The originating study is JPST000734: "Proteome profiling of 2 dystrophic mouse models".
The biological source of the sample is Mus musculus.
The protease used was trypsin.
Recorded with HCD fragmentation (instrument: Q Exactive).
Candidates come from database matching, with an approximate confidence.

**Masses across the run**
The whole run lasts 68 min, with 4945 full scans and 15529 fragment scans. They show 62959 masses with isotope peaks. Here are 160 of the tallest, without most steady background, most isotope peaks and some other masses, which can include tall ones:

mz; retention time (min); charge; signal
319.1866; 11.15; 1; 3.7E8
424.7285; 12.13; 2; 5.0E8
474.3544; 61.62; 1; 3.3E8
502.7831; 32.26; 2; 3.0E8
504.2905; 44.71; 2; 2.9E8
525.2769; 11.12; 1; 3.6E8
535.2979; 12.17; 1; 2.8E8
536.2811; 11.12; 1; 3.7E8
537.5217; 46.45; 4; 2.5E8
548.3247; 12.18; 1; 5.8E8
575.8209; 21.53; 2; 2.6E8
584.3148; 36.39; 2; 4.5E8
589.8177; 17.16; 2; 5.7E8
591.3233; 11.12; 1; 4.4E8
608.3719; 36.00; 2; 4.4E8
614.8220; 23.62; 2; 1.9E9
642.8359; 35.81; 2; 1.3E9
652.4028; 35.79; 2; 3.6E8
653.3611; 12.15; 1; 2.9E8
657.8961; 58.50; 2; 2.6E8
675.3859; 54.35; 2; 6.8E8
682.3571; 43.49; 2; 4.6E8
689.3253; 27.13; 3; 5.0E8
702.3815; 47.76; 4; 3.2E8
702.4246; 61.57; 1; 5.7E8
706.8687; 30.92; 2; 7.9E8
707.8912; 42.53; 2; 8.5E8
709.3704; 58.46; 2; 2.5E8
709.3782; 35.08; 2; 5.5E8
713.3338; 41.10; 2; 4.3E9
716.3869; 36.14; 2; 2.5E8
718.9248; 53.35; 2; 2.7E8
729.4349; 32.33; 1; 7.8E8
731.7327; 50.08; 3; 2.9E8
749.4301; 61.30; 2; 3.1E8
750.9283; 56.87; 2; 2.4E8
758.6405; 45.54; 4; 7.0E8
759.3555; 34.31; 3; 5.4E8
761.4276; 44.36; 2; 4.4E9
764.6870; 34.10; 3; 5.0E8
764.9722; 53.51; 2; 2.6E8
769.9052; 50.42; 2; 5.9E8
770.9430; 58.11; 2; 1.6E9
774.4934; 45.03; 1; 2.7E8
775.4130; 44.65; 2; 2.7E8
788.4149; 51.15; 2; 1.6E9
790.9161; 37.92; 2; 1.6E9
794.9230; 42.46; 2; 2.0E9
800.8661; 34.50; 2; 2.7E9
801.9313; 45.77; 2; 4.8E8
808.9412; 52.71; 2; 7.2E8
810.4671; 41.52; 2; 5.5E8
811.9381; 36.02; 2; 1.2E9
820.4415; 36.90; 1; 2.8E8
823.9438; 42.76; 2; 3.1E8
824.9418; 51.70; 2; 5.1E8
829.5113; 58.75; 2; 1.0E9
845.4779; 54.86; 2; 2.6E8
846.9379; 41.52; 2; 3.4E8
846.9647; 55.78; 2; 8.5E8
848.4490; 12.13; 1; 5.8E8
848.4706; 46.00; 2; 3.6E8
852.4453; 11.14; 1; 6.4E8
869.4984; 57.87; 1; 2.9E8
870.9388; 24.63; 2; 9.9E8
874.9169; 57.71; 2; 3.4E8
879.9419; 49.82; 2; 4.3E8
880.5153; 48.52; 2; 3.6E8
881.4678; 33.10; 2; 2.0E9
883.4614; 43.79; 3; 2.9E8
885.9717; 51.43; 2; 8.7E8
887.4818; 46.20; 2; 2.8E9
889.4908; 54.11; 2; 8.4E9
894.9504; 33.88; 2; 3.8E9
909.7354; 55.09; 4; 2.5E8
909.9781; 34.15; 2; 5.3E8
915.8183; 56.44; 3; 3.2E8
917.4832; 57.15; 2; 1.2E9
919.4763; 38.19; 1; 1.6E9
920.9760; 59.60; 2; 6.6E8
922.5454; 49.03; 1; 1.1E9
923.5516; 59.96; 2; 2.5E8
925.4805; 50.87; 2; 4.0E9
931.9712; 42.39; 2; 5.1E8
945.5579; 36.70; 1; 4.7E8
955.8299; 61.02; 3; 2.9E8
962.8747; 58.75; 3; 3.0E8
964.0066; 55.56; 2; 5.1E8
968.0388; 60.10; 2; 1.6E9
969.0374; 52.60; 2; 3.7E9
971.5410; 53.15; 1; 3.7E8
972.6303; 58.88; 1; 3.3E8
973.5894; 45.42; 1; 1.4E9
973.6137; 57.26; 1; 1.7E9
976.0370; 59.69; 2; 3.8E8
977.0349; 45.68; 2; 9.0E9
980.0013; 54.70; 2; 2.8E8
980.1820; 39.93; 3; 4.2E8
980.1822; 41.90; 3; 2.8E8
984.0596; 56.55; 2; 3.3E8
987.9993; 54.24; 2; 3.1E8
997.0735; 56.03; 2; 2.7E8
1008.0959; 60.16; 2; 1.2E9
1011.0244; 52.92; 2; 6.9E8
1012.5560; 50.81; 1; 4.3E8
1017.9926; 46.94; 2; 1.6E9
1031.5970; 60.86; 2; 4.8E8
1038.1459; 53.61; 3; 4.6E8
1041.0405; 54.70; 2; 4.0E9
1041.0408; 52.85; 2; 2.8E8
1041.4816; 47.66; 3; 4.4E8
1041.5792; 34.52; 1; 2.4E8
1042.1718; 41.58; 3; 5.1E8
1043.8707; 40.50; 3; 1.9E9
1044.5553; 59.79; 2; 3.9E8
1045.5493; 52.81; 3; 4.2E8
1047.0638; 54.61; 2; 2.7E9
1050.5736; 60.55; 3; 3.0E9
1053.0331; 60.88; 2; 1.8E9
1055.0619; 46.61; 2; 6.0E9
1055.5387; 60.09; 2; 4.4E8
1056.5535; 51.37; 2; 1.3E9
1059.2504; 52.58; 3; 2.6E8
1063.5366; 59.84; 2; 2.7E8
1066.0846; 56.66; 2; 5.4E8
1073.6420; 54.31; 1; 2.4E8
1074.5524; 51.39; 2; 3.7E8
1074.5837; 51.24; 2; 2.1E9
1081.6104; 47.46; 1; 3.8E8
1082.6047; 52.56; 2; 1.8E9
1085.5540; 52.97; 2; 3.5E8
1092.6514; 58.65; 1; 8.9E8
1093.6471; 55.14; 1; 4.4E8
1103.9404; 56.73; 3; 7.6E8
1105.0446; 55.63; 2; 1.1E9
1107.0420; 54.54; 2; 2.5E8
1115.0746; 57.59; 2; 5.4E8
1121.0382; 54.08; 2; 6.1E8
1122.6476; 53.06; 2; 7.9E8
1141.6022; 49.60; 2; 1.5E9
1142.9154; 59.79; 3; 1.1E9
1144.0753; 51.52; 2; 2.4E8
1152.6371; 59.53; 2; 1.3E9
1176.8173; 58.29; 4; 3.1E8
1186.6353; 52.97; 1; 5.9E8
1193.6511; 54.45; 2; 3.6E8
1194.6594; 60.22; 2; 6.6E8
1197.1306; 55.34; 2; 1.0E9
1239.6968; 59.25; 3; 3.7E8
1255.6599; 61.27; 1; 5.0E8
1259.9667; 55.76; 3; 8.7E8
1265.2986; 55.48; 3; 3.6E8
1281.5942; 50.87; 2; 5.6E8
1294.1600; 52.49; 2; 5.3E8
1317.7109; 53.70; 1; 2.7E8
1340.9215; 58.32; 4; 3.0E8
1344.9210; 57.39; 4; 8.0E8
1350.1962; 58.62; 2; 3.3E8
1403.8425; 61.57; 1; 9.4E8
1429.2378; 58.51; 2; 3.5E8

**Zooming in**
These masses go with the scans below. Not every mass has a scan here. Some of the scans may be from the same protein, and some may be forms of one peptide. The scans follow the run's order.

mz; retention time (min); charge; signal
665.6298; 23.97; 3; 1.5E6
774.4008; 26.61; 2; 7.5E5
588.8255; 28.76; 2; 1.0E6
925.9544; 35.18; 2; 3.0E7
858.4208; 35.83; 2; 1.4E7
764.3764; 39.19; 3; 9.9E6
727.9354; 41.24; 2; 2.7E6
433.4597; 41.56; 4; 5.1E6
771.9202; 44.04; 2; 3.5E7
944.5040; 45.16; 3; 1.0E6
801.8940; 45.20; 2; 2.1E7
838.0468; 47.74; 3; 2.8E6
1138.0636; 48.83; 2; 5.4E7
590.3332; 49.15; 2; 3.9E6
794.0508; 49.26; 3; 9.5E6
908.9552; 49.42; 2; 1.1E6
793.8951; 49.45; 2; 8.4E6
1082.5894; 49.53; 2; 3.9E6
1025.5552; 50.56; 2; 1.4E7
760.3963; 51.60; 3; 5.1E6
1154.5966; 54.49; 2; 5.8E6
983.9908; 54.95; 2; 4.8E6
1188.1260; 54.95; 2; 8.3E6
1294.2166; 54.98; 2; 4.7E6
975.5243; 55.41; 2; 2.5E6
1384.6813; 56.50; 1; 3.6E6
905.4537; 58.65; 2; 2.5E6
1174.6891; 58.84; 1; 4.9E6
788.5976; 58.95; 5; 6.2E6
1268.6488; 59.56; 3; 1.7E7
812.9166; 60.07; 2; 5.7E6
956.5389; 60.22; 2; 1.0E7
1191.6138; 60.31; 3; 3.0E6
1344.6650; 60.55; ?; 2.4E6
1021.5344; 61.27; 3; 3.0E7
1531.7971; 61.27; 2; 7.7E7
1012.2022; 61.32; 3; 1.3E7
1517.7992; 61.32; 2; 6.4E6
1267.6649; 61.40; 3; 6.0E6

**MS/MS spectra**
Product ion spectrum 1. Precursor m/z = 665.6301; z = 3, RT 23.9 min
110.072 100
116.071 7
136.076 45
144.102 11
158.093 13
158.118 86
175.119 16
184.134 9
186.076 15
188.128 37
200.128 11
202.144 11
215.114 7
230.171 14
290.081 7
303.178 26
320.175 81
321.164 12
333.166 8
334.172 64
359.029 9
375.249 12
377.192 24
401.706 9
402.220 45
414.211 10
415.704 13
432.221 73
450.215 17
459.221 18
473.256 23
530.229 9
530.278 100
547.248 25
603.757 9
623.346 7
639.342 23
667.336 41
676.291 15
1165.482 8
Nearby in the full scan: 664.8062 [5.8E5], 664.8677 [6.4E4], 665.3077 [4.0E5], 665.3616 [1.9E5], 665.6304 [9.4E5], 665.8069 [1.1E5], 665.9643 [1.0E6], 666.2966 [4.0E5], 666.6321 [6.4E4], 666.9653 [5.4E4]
Top candidate: (+229.16)-GDAGHYSC(+57.02)EIEN(+0.98)EAGR, probability 99%
From: Titin (Ttn, A2ASS6)
Peak identities:
immonium H: 110.072
immonium Y: 136.076
y1-NH3: 158.093
y1: 175.119
y2-NH3: 215.114
tag ion: 230.171
internal-C(+57.02)E: 290.081
y3: 303.178
b5++: 334.172
b2: 402.220
y4-H2O: 414.211
b6++: 415.704
y4: 432.221
b7-H2O++: 450.215
b7++: 459.221
b3: 473.256
b4: 530.278
y5: 547.248
b9++: 603.757
a5: 639.342
b5: 667.336
y6: 676.291
y10: 1165.482

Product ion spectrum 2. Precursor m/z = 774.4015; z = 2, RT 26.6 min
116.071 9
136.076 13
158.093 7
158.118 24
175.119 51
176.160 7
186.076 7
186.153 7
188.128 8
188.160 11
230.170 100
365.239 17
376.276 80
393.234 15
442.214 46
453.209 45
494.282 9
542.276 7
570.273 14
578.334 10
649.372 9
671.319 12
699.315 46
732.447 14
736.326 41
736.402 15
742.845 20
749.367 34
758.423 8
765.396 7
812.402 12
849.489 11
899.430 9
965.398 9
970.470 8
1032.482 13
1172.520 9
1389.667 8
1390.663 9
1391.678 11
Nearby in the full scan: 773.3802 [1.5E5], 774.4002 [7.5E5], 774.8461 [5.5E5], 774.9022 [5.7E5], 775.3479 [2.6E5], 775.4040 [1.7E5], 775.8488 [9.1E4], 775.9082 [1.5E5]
Top candidate: (+229.16)-D(-18.01)DQEISASDK(+229.16), probability 45% / (+229.16)-DD(-18.01)QEISASDK(+229.16), probability 45%
Too few site-determining ions to place the modification firmly.
From: Titin (Ttn, A2ASS6)
Peak identities (top candidate):
tag ion: 230.170
y1: 376.276
b2: 442.214
a3: 542.276
b3: 570.273
y3: 578.334
y4: 649.372
a4: 671.319
b4: 699.315
y5: 736.402
precursor-H2O++: 765.396
b5: 812.402
y6: 849.489
b6: 899.430
b7: 970.470
b9: 1172.520

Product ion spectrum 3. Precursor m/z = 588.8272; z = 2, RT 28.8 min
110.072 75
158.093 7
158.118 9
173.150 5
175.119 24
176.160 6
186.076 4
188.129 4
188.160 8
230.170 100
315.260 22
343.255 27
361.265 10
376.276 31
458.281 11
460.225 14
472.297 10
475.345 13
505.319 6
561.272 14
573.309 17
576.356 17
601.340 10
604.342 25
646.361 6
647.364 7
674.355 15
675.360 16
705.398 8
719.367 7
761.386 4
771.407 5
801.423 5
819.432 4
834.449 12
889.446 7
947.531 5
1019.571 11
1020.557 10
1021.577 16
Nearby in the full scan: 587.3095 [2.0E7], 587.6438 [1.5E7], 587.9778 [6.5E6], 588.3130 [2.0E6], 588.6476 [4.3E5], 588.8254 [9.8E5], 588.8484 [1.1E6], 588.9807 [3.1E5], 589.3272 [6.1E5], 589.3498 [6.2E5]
Top candidate: (+229.16)-IDDTSQIR, probability 98%
From: Titin (Ttn, A2ASS6)
Peak identities:
y1-NH3: 158.093
y1: 175.119
tag ion: 230.170
a1: 315.260
b1: 343.255
b2: 458.281
b3: 573.309
y5: 604.342
a4: 646.361
b4: 674.355
y6: 719.367
b5: 761.386
b6: 889.446

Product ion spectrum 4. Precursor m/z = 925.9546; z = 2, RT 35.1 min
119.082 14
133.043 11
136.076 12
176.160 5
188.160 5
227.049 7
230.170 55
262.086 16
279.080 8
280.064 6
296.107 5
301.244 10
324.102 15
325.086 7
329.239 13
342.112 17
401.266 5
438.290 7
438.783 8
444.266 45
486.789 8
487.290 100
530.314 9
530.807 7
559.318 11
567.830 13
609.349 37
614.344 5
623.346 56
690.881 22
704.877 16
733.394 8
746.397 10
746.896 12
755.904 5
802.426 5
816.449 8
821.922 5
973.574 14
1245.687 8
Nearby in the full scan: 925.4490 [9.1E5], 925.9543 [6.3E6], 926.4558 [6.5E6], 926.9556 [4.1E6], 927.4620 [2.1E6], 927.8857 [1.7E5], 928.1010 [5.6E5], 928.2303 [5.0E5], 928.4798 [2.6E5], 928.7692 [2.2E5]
Top candidate: (+229.16)-VDK(+229.16)GDSGQYTC(+57.02)Y, probability 99%
From: Titin (Ttn, A2ASS6)
Peak identities:
immonium C(cam): 133.043
immonium Y: 136.076
tag ion: 230.170
a1: 301.244
y2-H2O: 324.102
b1: 329.239
y2: 342.112
b2: 444.266
internal-DK(+229.16)G: 530.314
b6++: 530.807
b7++: 559.318
b8-H2O++: 614.344
b8++: 623.346
b9++: 704.877
b10-H2O++: 746.397
b10-NH3++: 746.896
b5: 973.574
b8: 1245.687

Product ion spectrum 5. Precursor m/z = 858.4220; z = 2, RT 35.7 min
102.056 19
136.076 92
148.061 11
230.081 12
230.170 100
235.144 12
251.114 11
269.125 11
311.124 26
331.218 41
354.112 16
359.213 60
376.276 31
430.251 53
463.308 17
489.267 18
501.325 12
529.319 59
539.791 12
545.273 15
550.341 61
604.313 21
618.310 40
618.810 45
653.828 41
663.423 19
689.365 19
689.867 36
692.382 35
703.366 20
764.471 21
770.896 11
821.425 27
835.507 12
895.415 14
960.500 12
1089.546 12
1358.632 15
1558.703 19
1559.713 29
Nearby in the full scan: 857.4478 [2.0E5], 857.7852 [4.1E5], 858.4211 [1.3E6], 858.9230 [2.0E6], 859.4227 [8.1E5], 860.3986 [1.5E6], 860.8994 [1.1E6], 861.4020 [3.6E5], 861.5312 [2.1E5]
Top candidate: (+229.16)-EAVYEREEAVYE, probability 99%
From: Titin (Ttn, A2ASS6)
Peak identities:
immonium E: 102.056
immonium Y: 136.076
y1: 148.061
tag ion: 230.170
y2: 311.124
a1: 331.218
b1: 359.213
b2: 430.251
b6++: 489.267
a3: 501.325
b3: 529.319
b7-NH3++: 545.273
b8++: 618.310
b8++ 13C: 618.810
b9++: 653.828
b4: 692.382
b10++: 703.366
b5: 821.425
y7: 895.415
b6-NH3: 960.500
b7-NH3: 1089.546

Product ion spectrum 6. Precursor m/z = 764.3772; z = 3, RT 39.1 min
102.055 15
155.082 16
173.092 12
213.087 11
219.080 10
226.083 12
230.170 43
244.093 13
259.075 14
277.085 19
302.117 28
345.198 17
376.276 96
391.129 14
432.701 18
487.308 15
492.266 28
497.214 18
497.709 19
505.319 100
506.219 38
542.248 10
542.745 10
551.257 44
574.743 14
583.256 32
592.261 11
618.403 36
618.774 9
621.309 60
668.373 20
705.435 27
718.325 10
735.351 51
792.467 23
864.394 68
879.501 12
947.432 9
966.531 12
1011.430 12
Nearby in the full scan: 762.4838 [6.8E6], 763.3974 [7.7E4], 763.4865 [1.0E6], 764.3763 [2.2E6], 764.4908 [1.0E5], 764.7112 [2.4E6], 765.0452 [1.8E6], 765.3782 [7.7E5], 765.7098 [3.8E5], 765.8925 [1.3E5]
Top candidate: (+229.16)-DFENEM(+15.99)ATAASSSSLEK(+229.16), probability 99%
From: Actin, alpha skeletal muscle (Acta1, P68134) (or a close relative)
Peak identities:
immonium E: 102.055
internal-AT-H2O: 155.082
internal-AT: 173.092
internal-M(+15.99)A: 219.080
internal-EN-H2O: 226.083
tag ion: 230.170
internal-EN: 244.093
internal-EM(+15.99)-H2O: 259.075
internal-EM(+15.99): 277.085
b1: 345.198
y1: 376.276
internal-NEM(+15.99): 391.129
y2-H2O: 487.308
b2: 492.266
y2: 505.319
y3: 618.403
b3: 621.309
y4: 705.435
b4-NH3: 718.325
b4: 735.351
y5: 792.467
b5: 864.394
y6: 879.501
b6-CH4SO: 947.432
y7: 966.531
b6: 1011.430

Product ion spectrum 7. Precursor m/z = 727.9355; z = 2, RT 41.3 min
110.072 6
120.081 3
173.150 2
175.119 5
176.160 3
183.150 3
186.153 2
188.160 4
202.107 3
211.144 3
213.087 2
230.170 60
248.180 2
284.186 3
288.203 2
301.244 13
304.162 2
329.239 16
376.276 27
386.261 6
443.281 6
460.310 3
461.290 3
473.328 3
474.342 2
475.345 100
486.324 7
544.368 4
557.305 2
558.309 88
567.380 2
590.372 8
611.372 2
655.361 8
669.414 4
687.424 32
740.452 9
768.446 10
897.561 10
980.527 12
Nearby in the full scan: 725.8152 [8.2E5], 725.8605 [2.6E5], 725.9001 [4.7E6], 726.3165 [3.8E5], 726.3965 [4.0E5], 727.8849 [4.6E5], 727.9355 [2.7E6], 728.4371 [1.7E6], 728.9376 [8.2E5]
Top candidate: (+229.16)-VGGDPIPN(+0.98)VK(+229.16), probability 99%
From: Titin (Ttn, A2ASS6)
Peak identities:
internal-PI-CO: 183.150
internal-PI: 211.144
internal-DP: 213.087
tag ion: 230.170
a1: 301.244
b1: 329.239
y1: 376.276
b2: 386.261
b3: 443.281
y2: 475.345
b4: 558.309
y3: 590.372
b5: 655.361
y4-H2O: 669.414
y4: 687.424
a6: 740.452
b6: 768.446
y6: 897.561
b8: 980.527

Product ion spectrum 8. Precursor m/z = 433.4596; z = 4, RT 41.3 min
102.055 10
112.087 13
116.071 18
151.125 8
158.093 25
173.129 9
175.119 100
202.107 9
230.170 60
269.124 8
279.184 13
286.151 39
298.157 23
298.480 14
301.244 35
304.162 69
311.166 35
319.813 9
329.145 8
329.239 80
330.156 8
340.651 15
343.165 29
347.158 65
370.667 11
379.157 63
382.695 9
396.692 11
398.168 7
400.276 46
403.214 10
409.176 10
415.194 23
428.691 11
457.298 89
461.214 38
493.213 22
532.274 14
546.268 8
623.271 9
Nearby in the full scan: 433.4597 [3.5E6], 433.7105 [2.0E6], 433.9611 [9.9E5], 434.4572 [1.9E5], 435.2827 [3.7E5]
Top candidate: (+229.16)-VAGM(+15.99)DVELTVEER and a calcium ion in place of two protons (+37.947 Da), position not fixed by the fragments, probability 90%
From: 14-3-3 protein epsilon (Ywhae, P62259)
Peak identities:
immonium E: 102.055
immonium R-NH3: 112.087
y1-NH3: 158.093
y1: 175.119
tag ion: 230.170
y2-H2O: 286.151
a1: 301.244
y2: 304.162
b1: 329.239
b2: 400.276
y3-H2O: 415.194
b3: 457.298
y4: 532.274

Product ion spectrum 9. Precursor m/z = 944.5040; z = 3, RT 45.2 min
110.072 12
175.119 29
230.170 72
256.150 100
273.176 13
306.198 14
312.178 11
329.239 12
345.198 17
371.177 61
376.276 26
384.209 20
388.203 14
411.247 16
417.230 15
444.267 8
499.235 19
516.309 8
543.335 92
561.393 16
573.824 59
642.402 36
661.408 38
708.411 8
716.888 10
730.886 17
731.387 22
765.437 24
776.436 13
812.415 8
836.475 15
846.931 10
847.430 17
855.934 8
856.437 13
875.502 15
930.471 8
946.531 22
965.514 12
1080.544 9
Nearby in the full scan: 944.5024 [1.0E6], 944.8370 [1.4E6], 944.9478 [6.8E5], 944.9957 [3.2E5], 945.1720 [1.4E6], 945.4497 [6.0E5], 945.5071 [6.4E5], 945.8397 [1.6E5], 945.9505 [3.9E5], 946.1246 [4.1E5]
Top candidate: (+229.16)-DVTK(+229.16)EDQGEYSFVVDGK(+100.02)K(+229.16), probability 90%
From: Titin (Ttn, A2ASS6)
Peak identities:
tag ion: 230.170
b1: 345.198
y1: 376.276
b2: 444.267
b5++: 516.309
b6++: 573.824
y3: 661.408
b9++: 730.886
b9++ 13C: 731.387
y4: 776.436
b10++: 812.415
b11-H2O++: 846.931
b11-H2O++ 13C: 847.430
b11++: 855.934
b11++ 13C: 856.437
y5: 875.502

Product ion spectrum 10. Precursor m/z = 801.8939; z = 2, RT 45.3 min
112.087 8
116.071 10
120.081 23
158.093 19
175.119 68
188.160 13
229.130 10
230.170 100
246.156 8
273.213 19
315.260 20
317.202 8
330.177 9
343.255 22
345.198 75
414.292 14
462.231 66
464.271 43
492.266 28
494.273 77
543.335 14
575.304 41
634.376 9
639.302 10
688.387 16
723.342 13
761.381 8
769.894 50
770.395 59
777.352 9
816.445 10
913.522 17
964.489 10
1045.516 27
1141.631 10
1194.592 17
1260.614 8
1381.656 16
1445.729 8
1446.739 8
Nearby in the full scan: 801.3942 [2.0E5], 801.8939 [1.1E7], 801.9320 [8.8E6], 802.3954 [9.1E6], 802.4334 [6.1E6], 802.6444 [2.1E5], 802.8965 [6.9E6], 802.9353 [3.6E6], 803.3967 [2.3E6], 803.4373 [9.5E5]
Top candidate: (+229.16)-DFM(+15.99)IQGGDFTAR, probability 99%
From: Peptidyl-prolyl cis-trans isomerase C (Ppic, P30412)
Peak identities:
immonium R-NH3: 112.087
immonium F: 120.081
y1-NH3: 158.093
y1: 175.119
y2-NH3: 229.130
tag ion: 230.170
y2: 246.156
a1: 317.202
y3-NH3: 330.177
b1: 345.198
a2: 464.271
b2: 492.266
y4: 494.273
b3-CH4SO: 575.304
b3: 639.302
b4-CH4SO: 688.387
y7: 723.342
precursor-CH4SO++: 769.894
precursor-CH4SO++ 13C: 770.395
b5-CH4SO: 816.445
y9: 964.489
b8-CH4SO: 1045.516
y11-CH4SO: 1194.592
Probably co-isolated: (+229.16)-IAEQELLDASER [z=2] - b2 414.292, y4 462.231, b3 543.335, b6 913.522, b8 1141.631, y11 1260.614

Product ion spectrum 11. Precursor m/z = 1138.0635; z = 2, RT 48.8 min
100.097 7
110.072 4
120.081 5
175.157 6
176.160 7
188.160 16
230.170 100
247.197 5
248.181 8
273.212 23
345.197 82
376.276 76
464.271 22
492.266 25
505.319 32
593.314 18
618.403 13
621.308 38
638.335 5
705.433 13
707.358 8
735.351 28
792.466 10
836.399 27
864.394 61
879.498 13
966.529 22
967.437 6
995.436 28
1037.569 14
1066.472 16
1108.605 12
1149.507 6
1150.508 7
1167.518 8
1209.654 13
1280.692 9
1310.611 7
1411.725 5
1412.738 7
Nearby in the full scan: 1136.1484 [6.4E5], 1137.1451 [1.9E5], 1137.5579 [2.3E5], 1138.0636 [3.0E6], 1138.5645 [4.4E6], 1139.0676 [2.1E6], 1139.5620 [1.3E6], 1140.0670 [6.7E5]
Relative to scan 6, this peptide measures about 16.00 Da lighter. Shared peaks include that scan's b5, y1, y2, y3, y4, y5, y6 and y7. Shifted by that mass: scan 6's b6 to 995.436.
Top candidate: (+229.16)-DFENEMATAASSSSLEK(+229.16), probability 99%
From: Actin, alpha skeletal muscle (Acta1, P68134) (or a close relative)
Peak identities:
immonium F: 120.081
tag ion: 230.170
b1: 345.197
y1: 376.276
a2: 464.271
b2: 492.266
y2: 505.319
a3: 593.314
y3: 618.403
b3: 621.308
y4: 705.433
a4: 707.358
b4: 735.351
y5: 792.466
a5: 836.399
b5: 864.394
y6: 879.498
y7: 966.529
a6: 967.437
b6: 995.436
y8: 1037.569
b7: 1066.472
y9: 1108.605
b8-H2O: 1149.507
b8-H2O 13C: 1150.508
b8: 1167.518
y10: 1209.654
y11: 1280.692
y12: 1411.725
y12 13C: 1412.738

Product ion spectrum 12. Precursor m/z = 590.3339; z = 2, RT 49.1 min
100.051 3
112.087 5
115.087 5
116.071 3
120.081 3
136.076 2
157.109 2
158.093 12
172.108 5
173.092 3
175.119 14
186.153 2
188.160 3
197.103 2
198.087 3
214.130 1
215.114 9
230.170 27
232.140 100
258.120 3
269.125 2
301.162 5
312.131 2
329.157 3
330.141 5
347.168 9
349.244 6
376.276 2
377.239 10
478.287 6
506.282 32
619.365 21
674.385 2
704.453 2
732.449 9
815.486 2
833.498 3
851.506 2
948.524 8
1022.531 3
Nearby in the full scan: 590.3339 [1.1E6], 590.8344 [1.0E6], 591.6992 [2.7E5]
Top candidate: (+229.16)-FEILTDGR, probability 99%
From: Titin (Ttn, A2ASS6)
Peak identities:
immonium R-NH3: 112.087
immonium F: 120.081
y1-H2O: 157.109
y1-NH3: 158.093
y1: 175.119
y2-H2O: 214.130
y2-NH3: 215.114
tag ion: 230.170
y2: 232.140
y3-H2O: 329.157
y3-NH3: 330.141
y3: 347.168
a1: 349.244
b1: 377.239
a2: 478.287
b2: 506.282
b3: 619.365
y6: 674.385
a4: 704.453
b4: 732.449
b5-H2O: 815.486
b5: 833.498
b6: 948.524

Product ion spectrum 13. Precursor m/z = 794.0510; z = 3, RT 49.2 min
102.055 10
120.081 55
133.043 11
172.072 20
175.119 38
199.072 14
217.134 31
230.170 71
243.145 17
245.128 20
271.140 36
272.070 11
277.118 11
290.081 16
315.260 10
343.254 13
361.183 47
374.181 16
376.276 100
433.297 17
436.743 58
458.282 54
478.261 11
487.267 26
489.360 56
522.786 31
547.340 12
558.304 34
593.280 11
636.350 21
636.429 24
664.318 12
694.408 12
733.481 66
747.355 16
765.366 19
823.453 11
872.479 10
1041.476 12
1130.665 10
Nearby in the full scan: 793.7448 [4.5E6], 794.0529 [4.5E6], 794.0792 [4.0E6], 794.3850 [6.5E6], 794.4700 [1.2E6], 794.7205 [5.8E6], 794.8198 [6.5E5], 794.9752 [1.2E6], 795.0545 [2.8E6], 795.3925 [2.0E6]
Top candidate: (+229.16)-DTM(+15.99)ATFEC(+57.02)ETSEPFIK(+229.16), probability 99%
From: Titin (Ttn, A2ASS6)
Peak identities:
immonium E: 102.055
immonium F: 120.081
immonium C(cam): 133.043
tag ion: 230.170
y1: 376.276
y2: 489.360
b3: 593.280
y3: 636.429
b4: 664.318
y4: 733.481
b5-H2O: 747.355
b5: 765.366
b7: 1041.476

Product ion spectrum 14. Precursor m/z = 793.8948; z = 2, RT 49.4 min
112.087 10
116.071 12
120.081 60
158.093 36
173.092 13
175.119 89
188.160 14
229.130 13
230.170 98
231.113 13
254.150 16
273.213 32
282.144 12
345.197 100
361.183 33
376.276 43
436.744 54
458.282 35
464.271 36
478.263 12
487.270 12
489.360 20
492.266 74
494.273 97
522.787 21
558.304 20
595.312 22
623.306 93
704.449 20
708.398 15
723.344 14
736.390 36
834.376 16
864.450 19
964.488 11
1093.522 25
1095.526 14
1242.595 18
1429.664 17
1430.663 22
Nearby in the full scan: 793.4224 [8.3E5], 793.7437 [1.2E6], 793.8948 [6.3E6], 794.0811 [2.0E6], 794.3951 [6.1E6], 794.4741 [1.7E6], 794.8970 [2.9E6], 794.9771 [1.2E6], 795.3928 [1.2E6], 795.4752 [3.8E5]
Against scan 10, the neutral mass is about 16.00 Da lighter. Recurring here: that scan's b1, b2, y1, y4, y7 and y9. Moved by the same mass: scan 10's b3 to 623.306.
Top candidate: (+229.16)-DFMIQGGDFTAR, probability 99%
From: Peptidyl-prolyl cis-trans isomerase C (Ppic, P30412)
Peak identities:
immonium R-NH3: 112.087
immonium F: 120.081
y1-NH3: 158.093
internal-TA: 173.092
y1: 175.119
y2-NH3: 229.130
tag ion: 230.170
b1: 345.197
a2: 464.271
b2: 492.266
y4: 494.273
a3: 595.312
b3: 623.306
a4: 708.398
y7: 723.344
b4: 736.390
y8-NH3: 834.376
b5: 864.450
y9: 964.488
b8: 1093.522
y10: 1095.526
y11: 1242.595

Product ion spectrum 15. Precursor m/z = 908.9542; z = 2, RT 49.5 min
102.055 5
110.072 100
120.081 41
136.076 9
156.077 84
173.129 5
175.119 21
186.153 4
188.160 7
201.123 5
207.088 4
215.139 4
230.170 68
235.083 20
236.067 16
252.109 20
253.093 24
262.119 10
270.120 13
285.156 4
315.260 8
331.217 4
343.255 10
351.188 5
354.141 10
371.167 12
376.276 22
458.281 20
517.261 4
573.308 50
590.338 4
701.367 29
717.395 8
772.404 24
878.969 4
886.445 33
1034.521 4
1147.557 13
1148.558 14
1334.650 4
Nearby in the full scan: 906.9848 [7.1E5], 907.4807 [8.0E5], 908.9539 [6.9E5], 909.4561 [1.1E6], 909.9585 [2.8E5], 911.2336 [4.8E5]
Top candidate: (+229.16)-LDDQANFNVSLTNH, probability 99%
From: Titin (Ttn, A2ASS6)
Peak identities:
immonium H: 110.072
immonium F: 120.081
y1: 156.077
internal-SL-CO: 173.129
internal-SL: 201.123
internal-LT: 215.139
tag ion: 230.170
y2-H2O: 252.109
y2-NH3: 253.093
internal-NF: 262.119
y2: 270.120
a1: 315.260
b1: 343.255
y3-NH3: 354.141
y3: 371.167
b2: 458.281
b3: 573.308
b4: 701.367
b5: 772.404
b6: 886.445
b8: 1147.557
b8 13C: 1148.558

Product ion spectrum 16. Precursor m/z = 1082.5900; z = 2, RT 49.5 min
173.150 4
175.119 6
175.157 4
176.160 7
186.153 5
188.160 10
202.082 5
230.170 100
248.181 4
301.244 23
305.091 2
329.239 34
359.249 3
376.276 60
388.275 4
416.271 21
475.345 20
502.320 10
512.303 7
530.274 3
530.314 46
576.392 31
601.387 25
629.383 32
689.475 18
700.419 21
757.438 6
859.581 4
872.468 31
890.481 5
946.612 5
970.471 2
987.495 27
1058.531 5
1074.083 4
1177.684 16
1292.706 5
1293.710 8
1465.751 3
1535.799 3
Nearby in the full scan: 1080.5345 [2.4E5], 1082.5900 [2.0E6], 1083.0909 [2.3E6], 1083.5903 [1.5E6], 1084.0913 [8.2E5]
Top candidate: (+229.16)-VSNVAGDN(+0.98)AC(+57.02)SGILTVK(+229.16), probability 99%
From: Titin (Ttn, A2ASS6)
Peak identities:
internal-SN: 202.082
tag ion: 230.170
a1: 301.244
internal-C(+57.02)SG: 305.091
b1: 329.239
y1-NH3: 359.249
y1: 376.276
a2: 388.275
b2: 416.271
y2: 475.345
a3: 502.320
b3-H2O: 512.303
b3: 530.314
y3: 576.392
a4: 601.387
b4: 629.383
y4: 689.475
b5: 700.419
b6: 757.438
y6: 859.581
b7: 872.468
y7: 946.612
b8-NH3: 970.471
b8: 987.495
b9: 1058.531
precursor-NH3++: 1074.083
y9: 1177.684
y10: 1292.706
y13: 1535.799

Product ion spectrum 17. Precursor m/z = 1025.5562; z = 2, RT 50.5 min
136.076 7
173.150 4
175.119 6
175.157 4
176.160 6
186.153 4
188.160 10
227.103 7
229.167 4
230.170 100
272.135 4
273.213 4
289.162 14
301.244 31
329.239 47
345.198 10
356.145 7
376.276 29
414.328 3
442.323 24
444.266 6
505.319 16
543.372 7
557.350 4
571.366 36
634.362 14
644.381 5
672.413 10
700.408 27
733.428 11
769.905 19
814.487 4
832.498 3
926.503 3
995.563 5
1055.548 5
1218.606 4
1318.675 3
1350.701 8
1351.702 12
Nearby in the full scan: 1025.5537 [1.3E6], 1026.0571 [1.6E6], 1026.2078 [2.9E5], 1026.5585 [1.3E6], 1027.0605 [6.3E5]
Top candidate: (+229.16)-VLEEPEEYVVEEK(+229.16), probability 99%
From: Titin (Ttn, A2ASS6)
Peak identities:
immonium Y: 136.076
internal-EP: 227.103
tag ion: 230.170
a1: 301.244
b1: 329.239
internal-EEP: 356.145
y1: 376.276
a2: 414.328
b2: 442.323
y2: 505.319
a3: 543.372
b3: 571.366
y3: 634.362
a4: 672.413
b4: 700.408
y4: 733.428
y5-H2O: 814.487
y5: 832.498
b6: 926.503
y6: 995.563
b7: 1055.548
b8: 1218.606
y9: 1350.701
y9 13C: 1351.702

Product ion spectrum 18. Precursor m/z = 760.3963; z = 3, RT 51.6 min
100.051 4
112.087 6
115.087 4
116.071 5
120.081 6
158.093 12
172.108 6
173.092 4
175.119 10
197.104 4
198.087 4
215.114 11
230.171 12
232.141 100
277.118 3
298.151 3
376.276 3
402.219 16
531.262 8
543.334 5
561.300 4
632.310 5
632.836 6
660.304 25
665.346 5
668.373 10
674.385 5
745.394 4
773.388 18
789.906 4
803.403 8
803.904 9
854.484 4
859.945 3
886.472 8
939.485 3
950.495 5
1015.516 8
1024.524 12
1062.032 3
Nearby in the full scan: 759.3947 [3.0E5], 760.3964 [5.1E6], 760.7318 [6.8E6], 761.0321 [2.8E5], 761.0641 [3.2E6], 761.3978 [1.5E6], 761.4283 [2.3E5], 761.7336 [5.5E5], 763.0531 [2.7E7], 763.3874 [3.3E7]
Relative to scan 12, this peptide measures about 1099.51 Da heavier. The peaks in common include that scan's y1, y2 and y6.
Top candidate: (+229.16)-GDEEIIETGRFEILTDGR, probability 99%
From: Titin (Ttn, A2ASS6)
Peak identities:
immonium R-NH3: 112.087
immonium F: 120.081
y1-NH3: 158.093
y1: 175.119
y2-NH3: 215.114
tag ion: 230.171
y2: 232.141
internal-FE: 277.118
b2: 402.219
b3: 531.262
y5: 561.300
a4: 632.310
y11++: 632.836
b4: 660.304
b10++: 665.346
y6: 674.385
a5: 745.394
b5: 773.388
b12++: 803.403
b12++ 13C: 803.904
b13++: 859.945
b6: 886.472
y16++: 939.485
y8: 950.495
b7: 1015.516
b16++: 1024.524

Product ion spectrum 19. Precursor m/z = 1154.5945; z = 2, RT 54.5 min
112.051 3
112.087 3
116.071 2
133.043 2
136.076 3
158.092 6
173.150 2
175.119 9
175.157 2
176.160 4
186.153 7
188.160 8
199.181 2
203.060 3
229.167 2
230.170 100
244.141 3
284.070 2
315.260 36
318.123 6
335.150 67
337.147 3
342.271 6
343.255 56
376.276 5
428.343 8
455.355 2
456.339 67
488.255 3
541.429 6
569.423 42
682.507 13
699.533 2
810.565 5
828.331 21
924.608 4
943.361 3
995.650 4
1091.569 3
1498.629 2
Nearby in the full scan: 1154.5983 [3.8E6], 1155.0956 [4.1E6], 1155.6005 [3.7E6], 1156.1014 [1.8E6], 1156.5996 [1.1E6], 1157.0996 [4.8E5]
Top candidate: (+229.16)-ILIIQNAQLEDAGSYN(+0.98)C(+57.02)R, probability 99%
From: Titin (Ttn, A2ASS6)
Peak identities:
immonium R-NH3: 112.087
immonium C(cam): 133.043
immonium Y: 136.076
y1-NH3: 158.092
y1: 175.119
tag ion: 230.170
a1: 315.260
y2-NH3: 318.123
y2: 335.150
b1: 343.255
a2: 428.343
b2: 456.339
a3: 541.429
b3: 569.423
b4: 682.507
b5: 810.565
y7: 828.331
b6: 924.608
y8: 943.361
b7: 995.650
y13: 1498.629

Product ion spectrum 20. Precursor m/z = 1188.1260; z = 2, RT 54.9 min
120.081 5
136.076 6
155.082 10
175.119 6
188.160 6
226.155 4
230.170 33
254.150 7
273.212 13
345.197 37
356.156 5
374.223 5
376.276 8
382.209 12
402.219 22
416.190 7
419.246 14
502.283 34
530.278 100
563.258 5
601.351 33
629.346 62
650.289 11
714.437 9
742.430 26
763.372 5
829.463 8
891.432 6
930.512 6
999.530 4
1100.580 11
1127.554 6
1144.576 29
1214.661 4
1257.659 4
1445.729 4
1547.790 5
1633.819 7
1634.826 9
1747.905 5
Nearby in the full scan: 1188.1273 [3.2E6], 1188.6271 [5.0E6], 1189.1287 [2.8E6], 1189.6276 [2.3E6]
Top candidate: (+229.16)-DGQVISTSTLPGVQISFSD(-18.01)GR, probability 70% / (+229.16)-DGQVISTSTLPGVQISFS(-18.01)DGR, probability 15%
Too few site-determining ions to place the modification firmly.
From: Titin (Ttn, A2ASS6)
Peak identities (top candidate):
immonium F: 120.081
internal-PG: 155.082
y1: 175.119
tag ion: 230.170
internal-PGV: 254.150
b1: 345.197
a2: 374.223
internal-PGVQ: 382.209
b2: 402.219
y4: 416.190
a3: 502.283
b3: 530.278
y5: 563.258
a4: 601.351
b4: 629.346
y6: 650.289
a5: 714.437
b5: 742.430
y7: 763.372
b6: 829.463
y8: 891.432
b7: 930.512
b8-H2O: 999.530
b9-H2O: 1100.580
y11-NH3: 1127.554
y11: 1144.576
y12: 1257.659
y14: 1445.729
y16: 1633.819
y16 13C: 1634.826

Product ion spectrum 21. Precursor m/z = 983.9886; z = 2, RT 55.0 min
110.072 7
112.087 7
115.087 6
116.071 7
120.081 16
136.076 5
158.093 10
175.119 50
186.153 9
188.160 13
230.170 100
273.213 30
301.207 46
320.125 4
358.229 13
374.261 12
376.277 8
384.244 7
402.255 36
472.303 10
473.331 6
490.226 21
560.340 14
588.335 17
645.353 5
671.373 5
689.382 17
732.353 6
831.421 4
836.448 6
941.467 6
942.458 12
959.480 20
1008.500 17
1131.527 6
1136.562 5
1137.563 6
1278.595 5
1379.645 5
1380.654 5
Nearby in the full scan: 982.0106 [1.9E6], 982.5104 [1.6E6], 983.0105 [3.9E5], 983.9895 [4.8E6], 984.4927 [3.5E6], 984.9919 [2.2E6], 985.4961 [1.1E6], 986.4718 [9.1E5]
Top candidate: (+229.16)-ATWTFGDQVLEE(+14.02)GDR, probability 70% / (+229.16)-ATWTFGDQVLEEGD(+14.02)R, probability 15%
Too few site-determining ions to place the modification firmly.
From: Titin (Ttn, A2ASS6)
Peak identities (top candidate):
immonium R-NH3: 112.087
immonium F: 120.081
y1-NH3: 158.093
y1: 175.119
tag ion: 230.170
a1: 273.213
b1: 301.207
internal-FGD: 320.125
a2: 374.261
b2-H2O: 384.244
b2: 402.255
y4: 490.226
a3: 560.340
b3: 588.335
b4-H2O: 671.373
b4: 689.382
y6: 732.353
y7: 831.421
b5: 836.448
y8-H2O: 941.467
y8-NH3: 942.458
y8: 959.480
b7: 1008.500
y10: 1131.527
b8: 1136.562
b8 13C: 1137.563
y11: 1278.595
y12: 1379.645
y12 13C: 1380.654

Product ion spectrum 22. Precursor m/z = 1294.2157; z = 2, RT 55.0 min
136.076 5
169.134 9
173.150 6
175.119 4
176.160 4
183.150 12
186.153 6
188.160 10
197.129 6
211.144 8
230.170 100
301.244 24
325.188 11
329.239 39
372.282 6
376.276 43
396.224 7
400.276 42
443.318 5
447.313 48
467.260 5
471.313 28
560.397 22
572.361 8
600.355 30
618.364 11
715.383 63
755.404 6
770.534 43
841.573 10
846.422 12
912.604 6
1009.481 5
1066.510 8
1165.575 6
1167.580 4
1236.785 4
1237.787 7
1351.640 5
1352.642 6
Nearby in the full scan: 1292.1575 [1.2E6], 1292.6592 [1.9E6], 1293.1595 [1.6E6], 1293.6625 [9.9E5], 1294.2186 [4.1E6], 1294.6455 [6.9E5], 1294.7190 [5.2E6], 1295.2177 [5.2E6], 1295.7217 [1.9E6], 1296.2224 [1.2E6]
Top candidate: (+229.16)-VAAEN(+0.98)MYGVGEPVQAAPIIAK(+229.16), probability 99%
From: Titin (Ttn, A2ASS6)
Peak identities:
immonium Y: 136.076
internal-PV-CO: 169.134
internal-PI-CO: 183.150
internal-PV: 197.129
internal-PI: 211.144
tag ion: 230.170
a1: 301.244
internal-PVQ: 325.188
b1: 329.239
a2: 372.282
y1: 376.276
internal-PVQA: 396.224
b2: 400.276
a3: 443.318
y2: 447.313
internal-PVQAA: 467.260
b3: 471.313
y3: 560.397
a4: 572.361
b4: 600.355
b5: 715.383
y5: 770.534
y6: 841.573
b6: 846.422
y7: 912.604
b7: 1009.481
b8: 1066.510
b9: 1165.575
y10: 1236.785
b11: 1351.640
b11 13C: 1352.642

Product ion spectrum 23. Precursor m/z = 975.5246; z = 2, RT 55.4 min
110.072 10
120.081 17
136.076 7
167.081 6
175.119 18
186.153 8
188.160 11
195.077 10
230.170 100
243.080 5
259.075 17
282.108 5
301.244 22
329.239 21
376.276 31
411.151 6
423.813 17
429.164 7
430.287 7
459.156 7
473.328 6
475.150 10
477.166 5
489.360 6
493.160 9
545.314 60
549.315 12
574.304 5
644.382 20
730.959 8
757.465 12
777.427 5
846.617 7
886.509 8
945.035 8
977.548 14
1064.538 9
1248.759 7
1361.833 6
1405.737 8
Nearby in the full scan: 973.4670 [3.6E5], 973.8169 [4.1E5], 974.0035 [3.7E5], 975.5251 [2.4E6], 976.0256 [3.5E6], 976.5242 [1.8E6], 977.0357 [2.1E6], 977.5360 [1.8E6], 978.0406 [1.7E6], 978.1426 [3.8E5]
Top candidate: (+229.16)-VTDVIEGTEVQ(+0.98)FQVR, probability 95%
From: Titin (Ttn, A2ASS6)
Peak identities:
immonium F: 120.081
y1: 175.119
tag ion: 230.170
a1: 301.244
b1: 329.239
b2: 430.287
b3: 545.314
y4: 549.315
b4: 644.382
b5: 757.465
y6: 777.427
b6: 886.509
y9: 1064.538
y12: 1405.737

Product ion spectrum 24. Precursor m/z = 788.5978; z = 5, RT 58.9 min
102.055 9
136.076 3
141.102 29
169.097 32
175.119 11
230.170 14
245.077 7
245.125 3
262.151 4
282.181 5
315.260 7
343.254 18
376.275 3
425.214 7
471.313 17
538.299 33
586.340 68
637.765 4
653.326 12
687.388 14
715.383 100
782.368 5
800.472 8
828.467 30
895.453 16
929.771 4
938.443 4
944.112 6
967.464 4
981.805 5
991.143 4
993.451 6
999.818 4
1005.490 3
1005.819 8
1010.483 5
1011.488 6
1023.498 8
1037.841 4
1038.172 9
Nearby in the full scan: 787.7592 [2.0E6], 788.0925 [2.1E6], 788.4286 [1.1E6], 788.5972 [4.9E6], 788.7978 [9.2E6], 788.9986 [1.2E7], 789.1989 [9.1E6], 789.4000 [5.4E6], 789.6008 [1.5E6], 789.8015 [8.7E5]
Top candidate: (+229.16)-IQDEIPALSVSRPQTGLSFLGPEPEDLEDLYSR, carrying a calcium ion in place of two protons (+37.947 Da) at an undetermined site, probability 90%
From: 26S proteasome regulatory subunit 6B (Psmc4, P54775)
Peak identities:
immonium E: 102.055
immonium Y: 136.076
internal-PA-CO: 141.102
internal-PA: 169.097
y1: 175.119
tag ion: 230.170
internal-DE: 245.077
y2-NH3: 245.125
y2: 262.151
internal-IPA: 282.181
a1: 315.260
b1: 343.254
y3: 425.214
b2: 471.313
y4: 538.299
b3: 586.340
y10++: 637.765
y5: 653.326
a4: 687.388
b4: 715.383
y6: 782.368
a5: 800.472
b5: 828.467
y7: 895.453
y25+++: 944.112
y26+++: 981.805
y8-NH3: 993.451
y27+++: 1005.490
y27+++ 13C: 1005.819
y8: 1010.483
y8 13C: 1011.488
y28+++: 1037.841
y28+++ 13C: 1038.172

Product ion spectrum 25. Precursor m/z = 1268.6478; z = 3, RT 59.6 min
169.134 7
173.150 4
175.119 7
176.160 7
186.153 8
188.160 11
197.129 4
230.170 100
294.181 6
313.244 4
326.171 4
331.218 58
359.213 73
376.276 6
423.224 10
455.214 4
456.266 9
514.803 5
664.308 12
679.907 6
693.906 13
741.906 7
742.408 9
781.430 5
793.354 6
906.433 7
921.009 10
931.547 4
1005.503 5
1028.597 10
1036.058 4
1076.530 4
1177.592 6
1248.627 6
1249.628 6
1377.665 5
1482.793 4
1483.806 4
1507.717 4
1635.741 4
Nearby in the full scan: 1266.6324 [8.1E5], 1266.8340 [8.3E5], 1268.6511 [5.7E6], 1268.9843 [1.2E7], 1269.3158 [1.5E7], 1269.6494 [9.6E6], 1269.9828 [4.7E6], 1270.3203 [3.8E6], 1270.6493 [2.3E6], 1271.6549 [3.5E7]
Top candidate: (+229.16)-EPPVEFTK(+229.16)PLEDQTVEEEATAVLEC(+57.02)E(+14.02)VSR, probability 80%
From: Titin (Ttn, A2ASS6), if the peptide is right
Peak identities:
internal-PV-CO: 169.134
y1: 175.119
internal-PV: 197.129
tag ion: 230.170
internal-PPV: 294.181
internal-PVE: 326.171
a1: 331.218
b1: 359.213
internal-PPVE: 423.224
internal-PLED: 455.214
b2: 456.266
y5: 664.308
b8++: 693.906
b5: 781.430
y6: 793.354
y7: 906.433
b12++: 921.009
internal-PVEFTK(+229.16): 931.547
y8: 1005.503
y10: 1177.592
y11: 1248.627
y11 13C: 1249.628
y12: 1377.665
y14: 1635.741

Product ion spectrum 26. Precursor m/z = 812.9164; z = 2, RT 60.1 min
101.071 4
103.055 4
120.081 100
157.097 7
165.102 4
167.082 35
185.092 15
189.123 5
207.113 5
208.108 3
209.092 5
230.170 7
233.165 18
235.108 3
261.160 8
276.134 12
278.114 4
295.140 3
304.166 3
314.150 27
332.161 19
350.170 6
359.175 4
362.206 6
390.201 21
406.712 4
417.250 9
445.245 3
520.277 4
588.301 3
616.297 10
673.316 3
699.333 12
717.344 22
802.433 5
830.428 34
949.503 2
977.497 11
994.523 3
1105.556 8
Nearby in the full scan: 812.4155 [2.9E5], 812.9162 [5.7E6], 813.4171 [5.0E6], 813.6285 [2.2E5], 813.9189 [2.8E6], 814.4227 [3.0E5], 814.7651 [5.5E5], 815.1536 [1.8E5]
Top candidate: (+229.16)-C(+57.02)PETLFQPSFIG, probability 99%
From: Actin, alpha skeletal muscle (Acta1, P68134) (or a close relative)
Peak identities:
immonium Q: 101.071
immonium F: 120.081
internal-PS-CO: 157.097
internal-PS-H2O: 167.082
internal-PS: 185.092
y2: 189.123
internal-SF-CO: 207.113
tag ion: 230.170
internal-LF-CO: 233.165
internal-SF: 235.108
internal-LF: 261.160
internal-FQ: 276.134
internal-PSF-H2O: 314.150
internal-PSF: 332.161
a1: 362.206
b1: 390.201
internal-PSFI: 445.245
y5: 520.277
a3: 588.301
b3: 616.297
b4-H2O: 699.333
b4: 717.344
a5: 802.433
b5: 830.428
a6: 949.503
b6: 977.497
b7: 1105.556

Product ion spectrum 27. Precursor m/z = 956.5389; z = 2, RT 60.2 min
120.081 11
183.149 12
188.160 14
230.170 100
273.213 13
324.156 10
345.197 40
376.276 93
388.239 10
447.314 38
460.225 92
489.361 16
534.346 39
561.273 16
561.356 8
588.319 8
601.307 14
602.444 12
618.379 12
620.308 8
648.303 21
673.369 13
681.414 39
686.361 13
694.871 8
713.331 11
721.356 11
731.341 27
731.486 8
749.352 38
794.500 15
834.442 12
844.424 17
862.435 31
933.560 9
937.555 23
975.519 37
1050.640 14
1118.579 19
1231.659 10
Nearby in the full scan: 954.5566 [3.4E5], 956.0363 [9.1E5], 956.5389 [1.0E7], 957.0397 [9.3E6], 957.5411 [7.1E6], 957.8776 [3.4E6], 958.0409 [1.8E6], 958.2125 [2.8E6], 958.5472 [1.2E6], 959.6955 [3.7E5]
Top candidate: (+229.16)-DDTSTILE(+14.02)LFSAK(+229.16), probability 90%
From: Titin (Ttn, A2ASS6)
Peak identities:
immonium F: 120.081
tag ion: 230.170
b1: 345.197
y1: 376.276
y2: 447.314
b2: 460.225
y3: 534.346
b3: 561.273
a4: 620.308
b4: 648.303
y4: 681.414
a5: 721.356
b5-H2O: 731.341
b5: 749.352
y5: 794.500
a6: 834.442
b6-H2O: 844.424
b6: 862.435
y6: 937.555
b7: 975.519
y7: 1050.640
b8: 1118.579
b9: 1231.659

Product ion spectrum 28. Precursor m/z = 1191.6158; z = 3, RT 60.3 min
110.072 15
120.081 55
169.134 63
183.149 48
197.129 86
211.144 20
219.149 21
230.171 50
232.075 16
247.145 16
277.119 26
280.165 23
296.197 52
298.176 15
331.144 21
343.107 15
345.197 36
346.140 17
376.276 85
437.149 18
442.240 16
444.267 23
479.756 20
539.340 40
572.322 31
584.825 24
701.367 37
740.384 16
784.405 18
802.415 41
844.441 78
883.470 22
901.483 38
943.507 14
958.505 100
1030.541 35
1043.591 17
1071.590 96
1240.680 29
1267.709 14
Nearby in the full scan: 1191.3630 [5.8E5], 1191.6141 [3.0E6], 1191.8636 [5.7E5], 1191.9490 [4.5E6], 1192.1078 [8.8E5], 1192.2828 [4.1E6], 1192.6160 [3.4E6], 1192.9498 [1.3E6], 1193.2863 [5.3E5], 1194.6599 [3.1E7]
Top candidate: (+229.16)-DVQETVGLPVVFEC(+57.02)AVSGSEPISVSW(+31.99)YK(+229.16), probability 90%
From: Titin (Ttn, A2ASS6)
Peak identities:
immonium F: 120.081
internal-PV-CO: 169.134
internal-LP-CO: 183.149
internal-PV: 197.129
internal-LP: 211.144
internal-VF-CO: 219.149
tag ion: 230.171
internal-C(+57.02)A: 232.075
internal-VF: 247.145
internal-FE: 277.119
internal-PIS-H2O: 280.165
internal-PVV: 296.197
internal-PIS: 298.176
internal-C(+57.02)AV: 331.144
b1: 345.197
y1: 376.276
internal-FEC(+57.02): 437.149
b2: 444.267
y2: 539.340
b3: 572.322
b4: 701.367
y3-NH3: 740.384
b5-H2O: 784.405
b5: 802.415
y4: 844.441
b6-H2O: 883.470
b6: 901.483
y5: 943.507
b7: 958.505
y6: 1030.541
a8: 1043.591
b8: 1071.590
y8: 1240.680
b10: 1267.709

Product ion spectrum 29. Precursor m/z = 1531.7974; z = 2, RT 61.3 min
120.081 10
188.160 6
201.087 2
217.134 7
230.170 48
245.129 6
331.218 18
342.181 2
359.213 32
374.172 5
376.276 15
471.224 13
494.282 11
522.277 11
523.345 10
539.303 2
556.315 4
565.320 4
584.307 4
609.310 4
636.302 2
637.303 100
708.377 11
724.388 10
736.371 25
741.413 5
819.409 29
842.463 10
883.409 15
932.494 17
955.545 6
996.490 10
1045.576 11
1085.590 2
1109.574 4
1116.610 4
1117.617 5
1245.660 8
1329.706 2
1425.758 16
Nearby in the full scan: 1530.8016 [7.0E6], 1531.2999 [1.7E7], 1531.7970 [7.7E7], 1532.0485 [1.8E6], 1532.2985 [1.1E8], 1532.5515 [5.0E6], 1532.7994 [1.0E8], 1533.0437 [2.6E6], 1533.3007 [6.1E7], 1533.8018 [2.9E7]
Top candidate: (+229.16)-EYDVM(+15.99)LLAEVAGTPPFEITW(+31.99)FK(+229.16), probability 90%
From: Titin (Ttn, A2ASS6)
Peak identities:
immonium F: 120.081
internal-AE: 201.087
internal-PF-CO: 217.134
tag ion: 230.170
internal-PF: 245.129
a1: 331.218
internal-PPF: 342.181
b1: 359.213
internal-PFE: 374.172
y1: 376.276
internal-PPFE: 471.224
a2: 494.282
b2: 522.277
y2: 523.345
internal-PPFEI: 584.307
a3: 609.310
b3: 637.303
a4: 708.377
y3-NH3: 724.388
b4: 736.371
y3: 741.413
b5-CH4SO: 819.409
y4: 842.463
b5: 883.409
b6-CH4SO: 932.494
y5: 955.545
b6: 996.490
b7-CH4SO: 1045.576
b7: 1109.574
b8-CH4SO: 1116.610
b8-CH4SO 13C: 1117.617
b9-CH4SO: 1245.660
y9: 1425.758

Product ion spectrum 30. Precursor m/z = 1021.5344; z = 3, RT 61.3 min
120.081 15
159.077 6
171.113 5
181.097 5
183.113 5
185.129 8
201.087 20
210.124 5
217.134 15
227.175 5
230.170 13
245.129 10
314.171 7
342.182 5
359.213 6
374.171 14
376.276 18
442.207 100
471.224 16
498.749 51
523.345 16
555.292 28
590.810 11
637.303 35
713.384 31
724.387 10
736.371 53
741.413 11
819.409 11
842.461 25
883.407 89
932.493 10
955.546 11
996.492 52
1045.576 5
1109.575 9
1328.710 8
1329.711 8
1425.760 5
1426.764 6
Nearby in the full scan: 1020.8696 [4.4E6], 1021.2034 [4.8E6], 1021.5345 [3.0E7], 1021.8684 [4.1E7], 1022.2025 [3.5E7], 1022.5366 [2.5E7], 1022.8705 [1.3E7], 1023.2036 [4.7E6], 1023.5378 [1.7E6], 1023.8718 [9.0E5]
The same neutral mass as scan 29, at another charge and at about the same time. The peaks in common include scan 29's b6, b7, y1, y2, y3, y4, y5 and y9.
Top candidate: (+229.16)-EYDVM(+15.99)LLAEVAGTPPFEITW(+31.99)FK(+229.16), probability 90%
From: Titin (Ttn, A2ASS6)
Peak identities:
immonium F: 120.081
internal-GT: 159.077
internal-VA: 171.113
internal-LA: 185.129
internal-AE: 201.087
internal-PF-CO: 217.134
internal-LL: 227.175
tag ion: 230.170
internal-PF: 245.129
internal-LAE: 314.171
internal-PPF: 342.182
b1: 359.213
internal-PFE: 374.171
y1: 376.276
internal-PPFE: 471.224
y2: 523.345
b3: 637.303
y9++: 713.384
y3-NH3: 724.387
b4: 736.371
y3: 741.413
b5-CH4SO: 819.409
y4: 842.461
b5: 883.407
b6-CH4SO: 932.493
y5: 955.546
b6: 996.492
b7-CH4SO: 1045.576
b7: 1109.575
y8: 1328.710
y8 13C: 1329.711
y9: 1425.760
y9 13C: 1426.764

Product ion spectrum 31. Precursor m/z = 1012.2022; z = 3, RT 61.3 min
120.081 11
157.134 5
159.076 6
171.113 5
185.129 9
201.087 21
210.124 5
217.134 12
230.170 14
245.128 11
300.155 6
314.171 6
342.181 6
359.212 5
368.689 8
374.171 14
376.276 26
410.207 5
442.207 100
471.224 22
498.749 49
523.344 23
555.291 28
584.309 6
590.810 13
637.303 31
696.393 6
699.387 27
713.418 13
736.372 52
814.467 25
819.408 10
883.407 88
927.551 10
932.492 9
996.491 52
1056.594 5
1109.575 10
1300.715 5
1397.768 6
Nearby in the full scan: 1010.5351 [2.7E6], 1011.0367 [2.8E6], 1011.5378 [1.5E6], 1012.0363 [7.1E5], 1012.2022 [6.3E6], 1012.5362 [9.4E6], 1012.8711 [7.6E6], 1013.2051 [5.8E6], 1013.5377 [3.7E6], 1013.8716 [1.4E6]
Compared with scan 29, the neutral mass is about 28.00 Da lighter. Shared peaks include scan 29's b1, b3, b4, b5, b6, b7, y1 and y2. Shifted by that mass: that scan's y3 to 713.418, y4 to 814.467, y5 to 927.551, y9 to 1397.768.
Top candidate: (+229.16)-EYDVM(+15.99)LLAEVAGTPPFEITW(+3.99)FK(+229.16), probability 90%
From: Titin (Ttn, A2ASS6)
Peak identities:
immonium F: 120.081
internal-LA-CO: 157.134
internal-GT: 159.076
internal-VA: 171.113
internal-LA: 185.129
internal-AE: 201.087
internal-PF-CO: 217.134
tag ion: 230.170
internal-PF: 245.128
internal-AEV: 300.155
internal-LAE: 314.171
internal-PPF: 342.181
b1: 359.212
internal-PFE: 374.171
y1: 376.276
internal-PPFE: 471.224
y2: 523.344
internal-PPFEI: 584.309
b3: 637.303
y3-NH3: 696.393
y9++: 699.387
y3: 713.418
b4: 736.372
y4: 814.467
b5-CH4SO: 819.408
b5: 883.407
y5: 927.551
b6-CH4SO: 932.492
b6: 996.491
y6: 1056.594
b7: 1109.575
y8: 1300.715
y9: 1397.768

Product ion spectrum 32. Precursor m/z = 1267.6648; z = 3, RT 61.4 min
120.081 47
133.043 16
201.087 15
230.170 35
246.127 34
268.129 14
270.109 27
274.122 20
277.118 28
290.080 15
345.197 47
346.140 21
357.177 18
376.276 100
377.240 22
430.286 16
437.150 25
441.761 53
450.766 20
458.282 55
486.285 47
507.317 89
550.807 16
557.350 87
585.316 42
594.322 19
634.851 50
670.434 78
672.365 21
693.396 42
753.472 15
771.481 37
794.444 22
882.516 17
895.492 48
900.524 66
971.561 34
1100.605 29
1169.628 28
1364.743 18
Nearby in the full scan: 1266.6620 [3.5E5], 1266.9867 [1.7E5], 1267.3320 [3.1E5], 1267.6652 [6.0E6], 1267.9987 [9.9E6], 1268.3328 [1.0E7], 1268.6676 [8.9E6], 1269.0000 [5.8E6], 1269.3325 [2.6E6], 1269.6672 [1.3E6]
Top candidate: (+229.16)-DIVLTEAESVGSSAIFEC(+57.02)LVSPSTAITTWMK(+229.16), probability 90%
From: Titin (Ttn, A2ASS6)
Peak identities:
immonium F: 120.081
immonium C(cam): 133.043
internal-EA: 201.087
tag ion: 230.170
internal-C(+57.02)L-CO: 246.127
internal-C(+57.02)L: 274.122
internal-FE: 277.118
internal-EC(+57.02): 290.080
b1: 345.197
internal-PSTA: 357.177
y1: 376.276
a2: 430.286
internal-FEC(+57.02): 437.150
b2: 458.282
y2: 507.317
b3: 557.350
b4: 670.434
y3: 693.396
b5-H2O: 753.472
b5: 771.481
y4: 794.444
b6-H2O: 882.516
y5: 895.492
b6: 900.524
b7: 971.561
b8: 1100.605
b9-H2O: 1169.628
y10: 1364.743

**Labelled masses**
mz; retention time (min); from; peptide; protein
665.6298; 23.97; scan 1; (+229.16)-GDAGHYSC(+57.02)EIEN(+0.98)EAGR; Ttn
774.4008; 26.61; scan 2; (+229.16)-D(-18.01)DQEISASDK(+229.16) (site uncertain); Ttn
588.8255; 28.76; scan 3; (+229.16)-IDDTSQIR; Ttn
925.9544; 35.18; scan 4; (+229.16)-VDK(+229.16)GDSGQYTC(+57.02)Y; Ttn
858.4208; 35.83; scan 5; (+229.16)-EAVYEREEAVYE; Ttn
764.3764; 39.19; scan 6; (+229.16)-DFENEM(+15.99)ATAASSSSLEK(+229.16); Acta1 (or a close relative)
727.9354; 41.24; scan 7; (+229.16)-VGGDPIPN(+0.98)VK(+229.16); Ttn
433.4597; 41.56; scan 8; (+229.16)-VAGM(+15.99)DVELTVEER, carrying a calcium ion in place of two protons (+37.947 Da) at an undetermined site; Ywhae
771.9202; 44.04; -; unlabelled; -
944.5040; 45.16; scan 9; (+229.16)-DVTK(+229.16)EDQGEYSFVVDGK(+100.02)K(+229.16); Ttn
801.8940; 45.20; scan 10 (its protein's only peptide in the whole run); (+229.16)-DFM(+15.99)IQGGDFTAR; Ppic (rests on one peptide)
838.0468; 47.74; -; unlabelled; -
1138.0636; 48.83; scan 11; (+229.16)-DFENEMATAASSSSLEK(+229.16); Acta1 (or a close relative)
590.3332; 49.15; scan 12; (+229.16)-FEILTDGR; Ttn
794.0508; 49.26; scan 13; (+229.16)-DTM(+15.99)ATFEC(+57.02)ETSEPFIK(+229.16); Ttn
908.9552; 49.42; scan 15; (+229.16)-LDDQANFNVSLTNH; Ttn
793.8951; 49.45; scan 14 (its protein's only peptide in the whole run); (+229.16)-DFMIQGGDFTAR; Ppic (rests on one peptide)
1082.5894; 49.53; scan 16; (+229.16)-VSNVAGDN(+0.98)AC(+57.02)SGILTVK(+229.16); Ttn
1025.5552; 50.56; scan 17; (+229.16)-VLEEPEEYVVEEK(+229.16); Ttn
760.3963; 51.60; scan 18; (+229.16)-GDEEIIETGRFEILTDGR; Ttn
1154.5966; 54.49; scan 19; (+229.16)-ILIIQNAQLEDAGSYN(+0.98)C(+57.02)R; Ttn
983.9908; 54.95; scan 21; (+229.16)-ATWTFGDQVLEE(+14.02)GDR (site uncertain); Ttn
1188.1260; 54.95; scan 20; (+229.16)-DGQVISTSTLPGVQISFSD(-18.01)GR (site uncertain); Ttn
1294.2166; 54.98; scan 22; (+229.16)-VAAEN(+0.98)MYGVGEPVQAAPIIAK(+229.16); Ttn
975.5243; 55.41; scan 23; (+229.16)-VTDVIEGTEVQ(+0.98)FQVR; Ttn
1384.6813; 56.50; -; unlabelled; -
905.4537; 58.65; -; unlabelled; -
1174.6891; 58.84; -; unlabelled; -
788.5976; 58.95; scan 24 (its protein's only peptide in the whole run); (+229.16)-IQDEIPALSVSRPQTGLSFLGPEPEDLEDLYSR with a calcium ion in place of two protons (+37.947 Da) (unlocalised); Psmc4 (rests on one peptide)
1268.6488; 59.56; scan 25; (+229.16)-EPPVEFTK(+229.16)PLEDQTVEEEATAVLEC(+57.02)E(+14.02)VSR (uncertain); Ttn, if the peptide is right
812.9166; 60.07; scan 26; (+229.16)-C(+57.02)PETLFQPSFIG; Acta1 (or a close relative)
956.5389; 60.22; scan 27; (+229.16)-DDTSTILE(+14.02)LFSAK(+229.16); Ttn
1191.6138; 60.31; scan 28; (+229.16)-DVQETVGLPVVFEC(+57.02)AVSGSEPISVSW(+31.99)YK(+229.16); Ttn
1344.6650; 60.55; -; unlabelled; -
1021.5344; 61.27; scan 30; (+229.16)-EYDVM(+15.99)LLAEVAGTPPFEITW(+31.99)FK(+229.16); Ttn
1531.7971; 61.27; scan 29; (+229.16)-EYDVM(+15.99)LLAEVAGTPPFEITW(+31.99)FK(+229.16); Ttn
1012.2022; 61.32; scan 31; (+229.16)-EYDVM(+15.99)LLAEVAGTPPFEITW(+3.99)FK(+229.16); Ttn
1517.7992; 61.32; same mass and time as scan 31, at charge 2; (+229.16)-EYDVM(+15.99)LLAEVAGTPPFEITW(+3.99)FK(+229.16); Ttn
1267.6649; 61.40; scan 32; (+229.16)-DIVLTEAESVGSSAIFEC(+57.02)LVSPSTAITTWMK(+229.16); Ttn

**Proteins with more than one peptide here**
- Scans 1, 2, 3, 4, 5, 7, 9, 12, 13, 15, 16, 17, 18, 19, 20, 21, 22, 23, 27, 28, 29, 30, 31 and 32: 22 peptides of Titin (Ttn, A2ASS6). These scans cover residues 42-62, 2195-2210, 2333-2350, 5295-5316, 5599-5608, 5707-5719, 6199-6215, 6939-6954, 8953-8980, 9103-9114, 9365-9374, 9941-9952, 10405-10417, 12912-12942, 13781-13788, 14287-14304, 14307-14324, 14492-14505, 15215-15229, 15646-15666 and 16034-16048 of its 35213 residues. Scan 25 may belong here too.
- Scans 6, 11 and 26: 2 peptides of Actin, alpha skeletal muscle (Acta1, P68134). These scans cover residues 224-240 and 259-270 of its 377 residues. Each could also come from a close relative.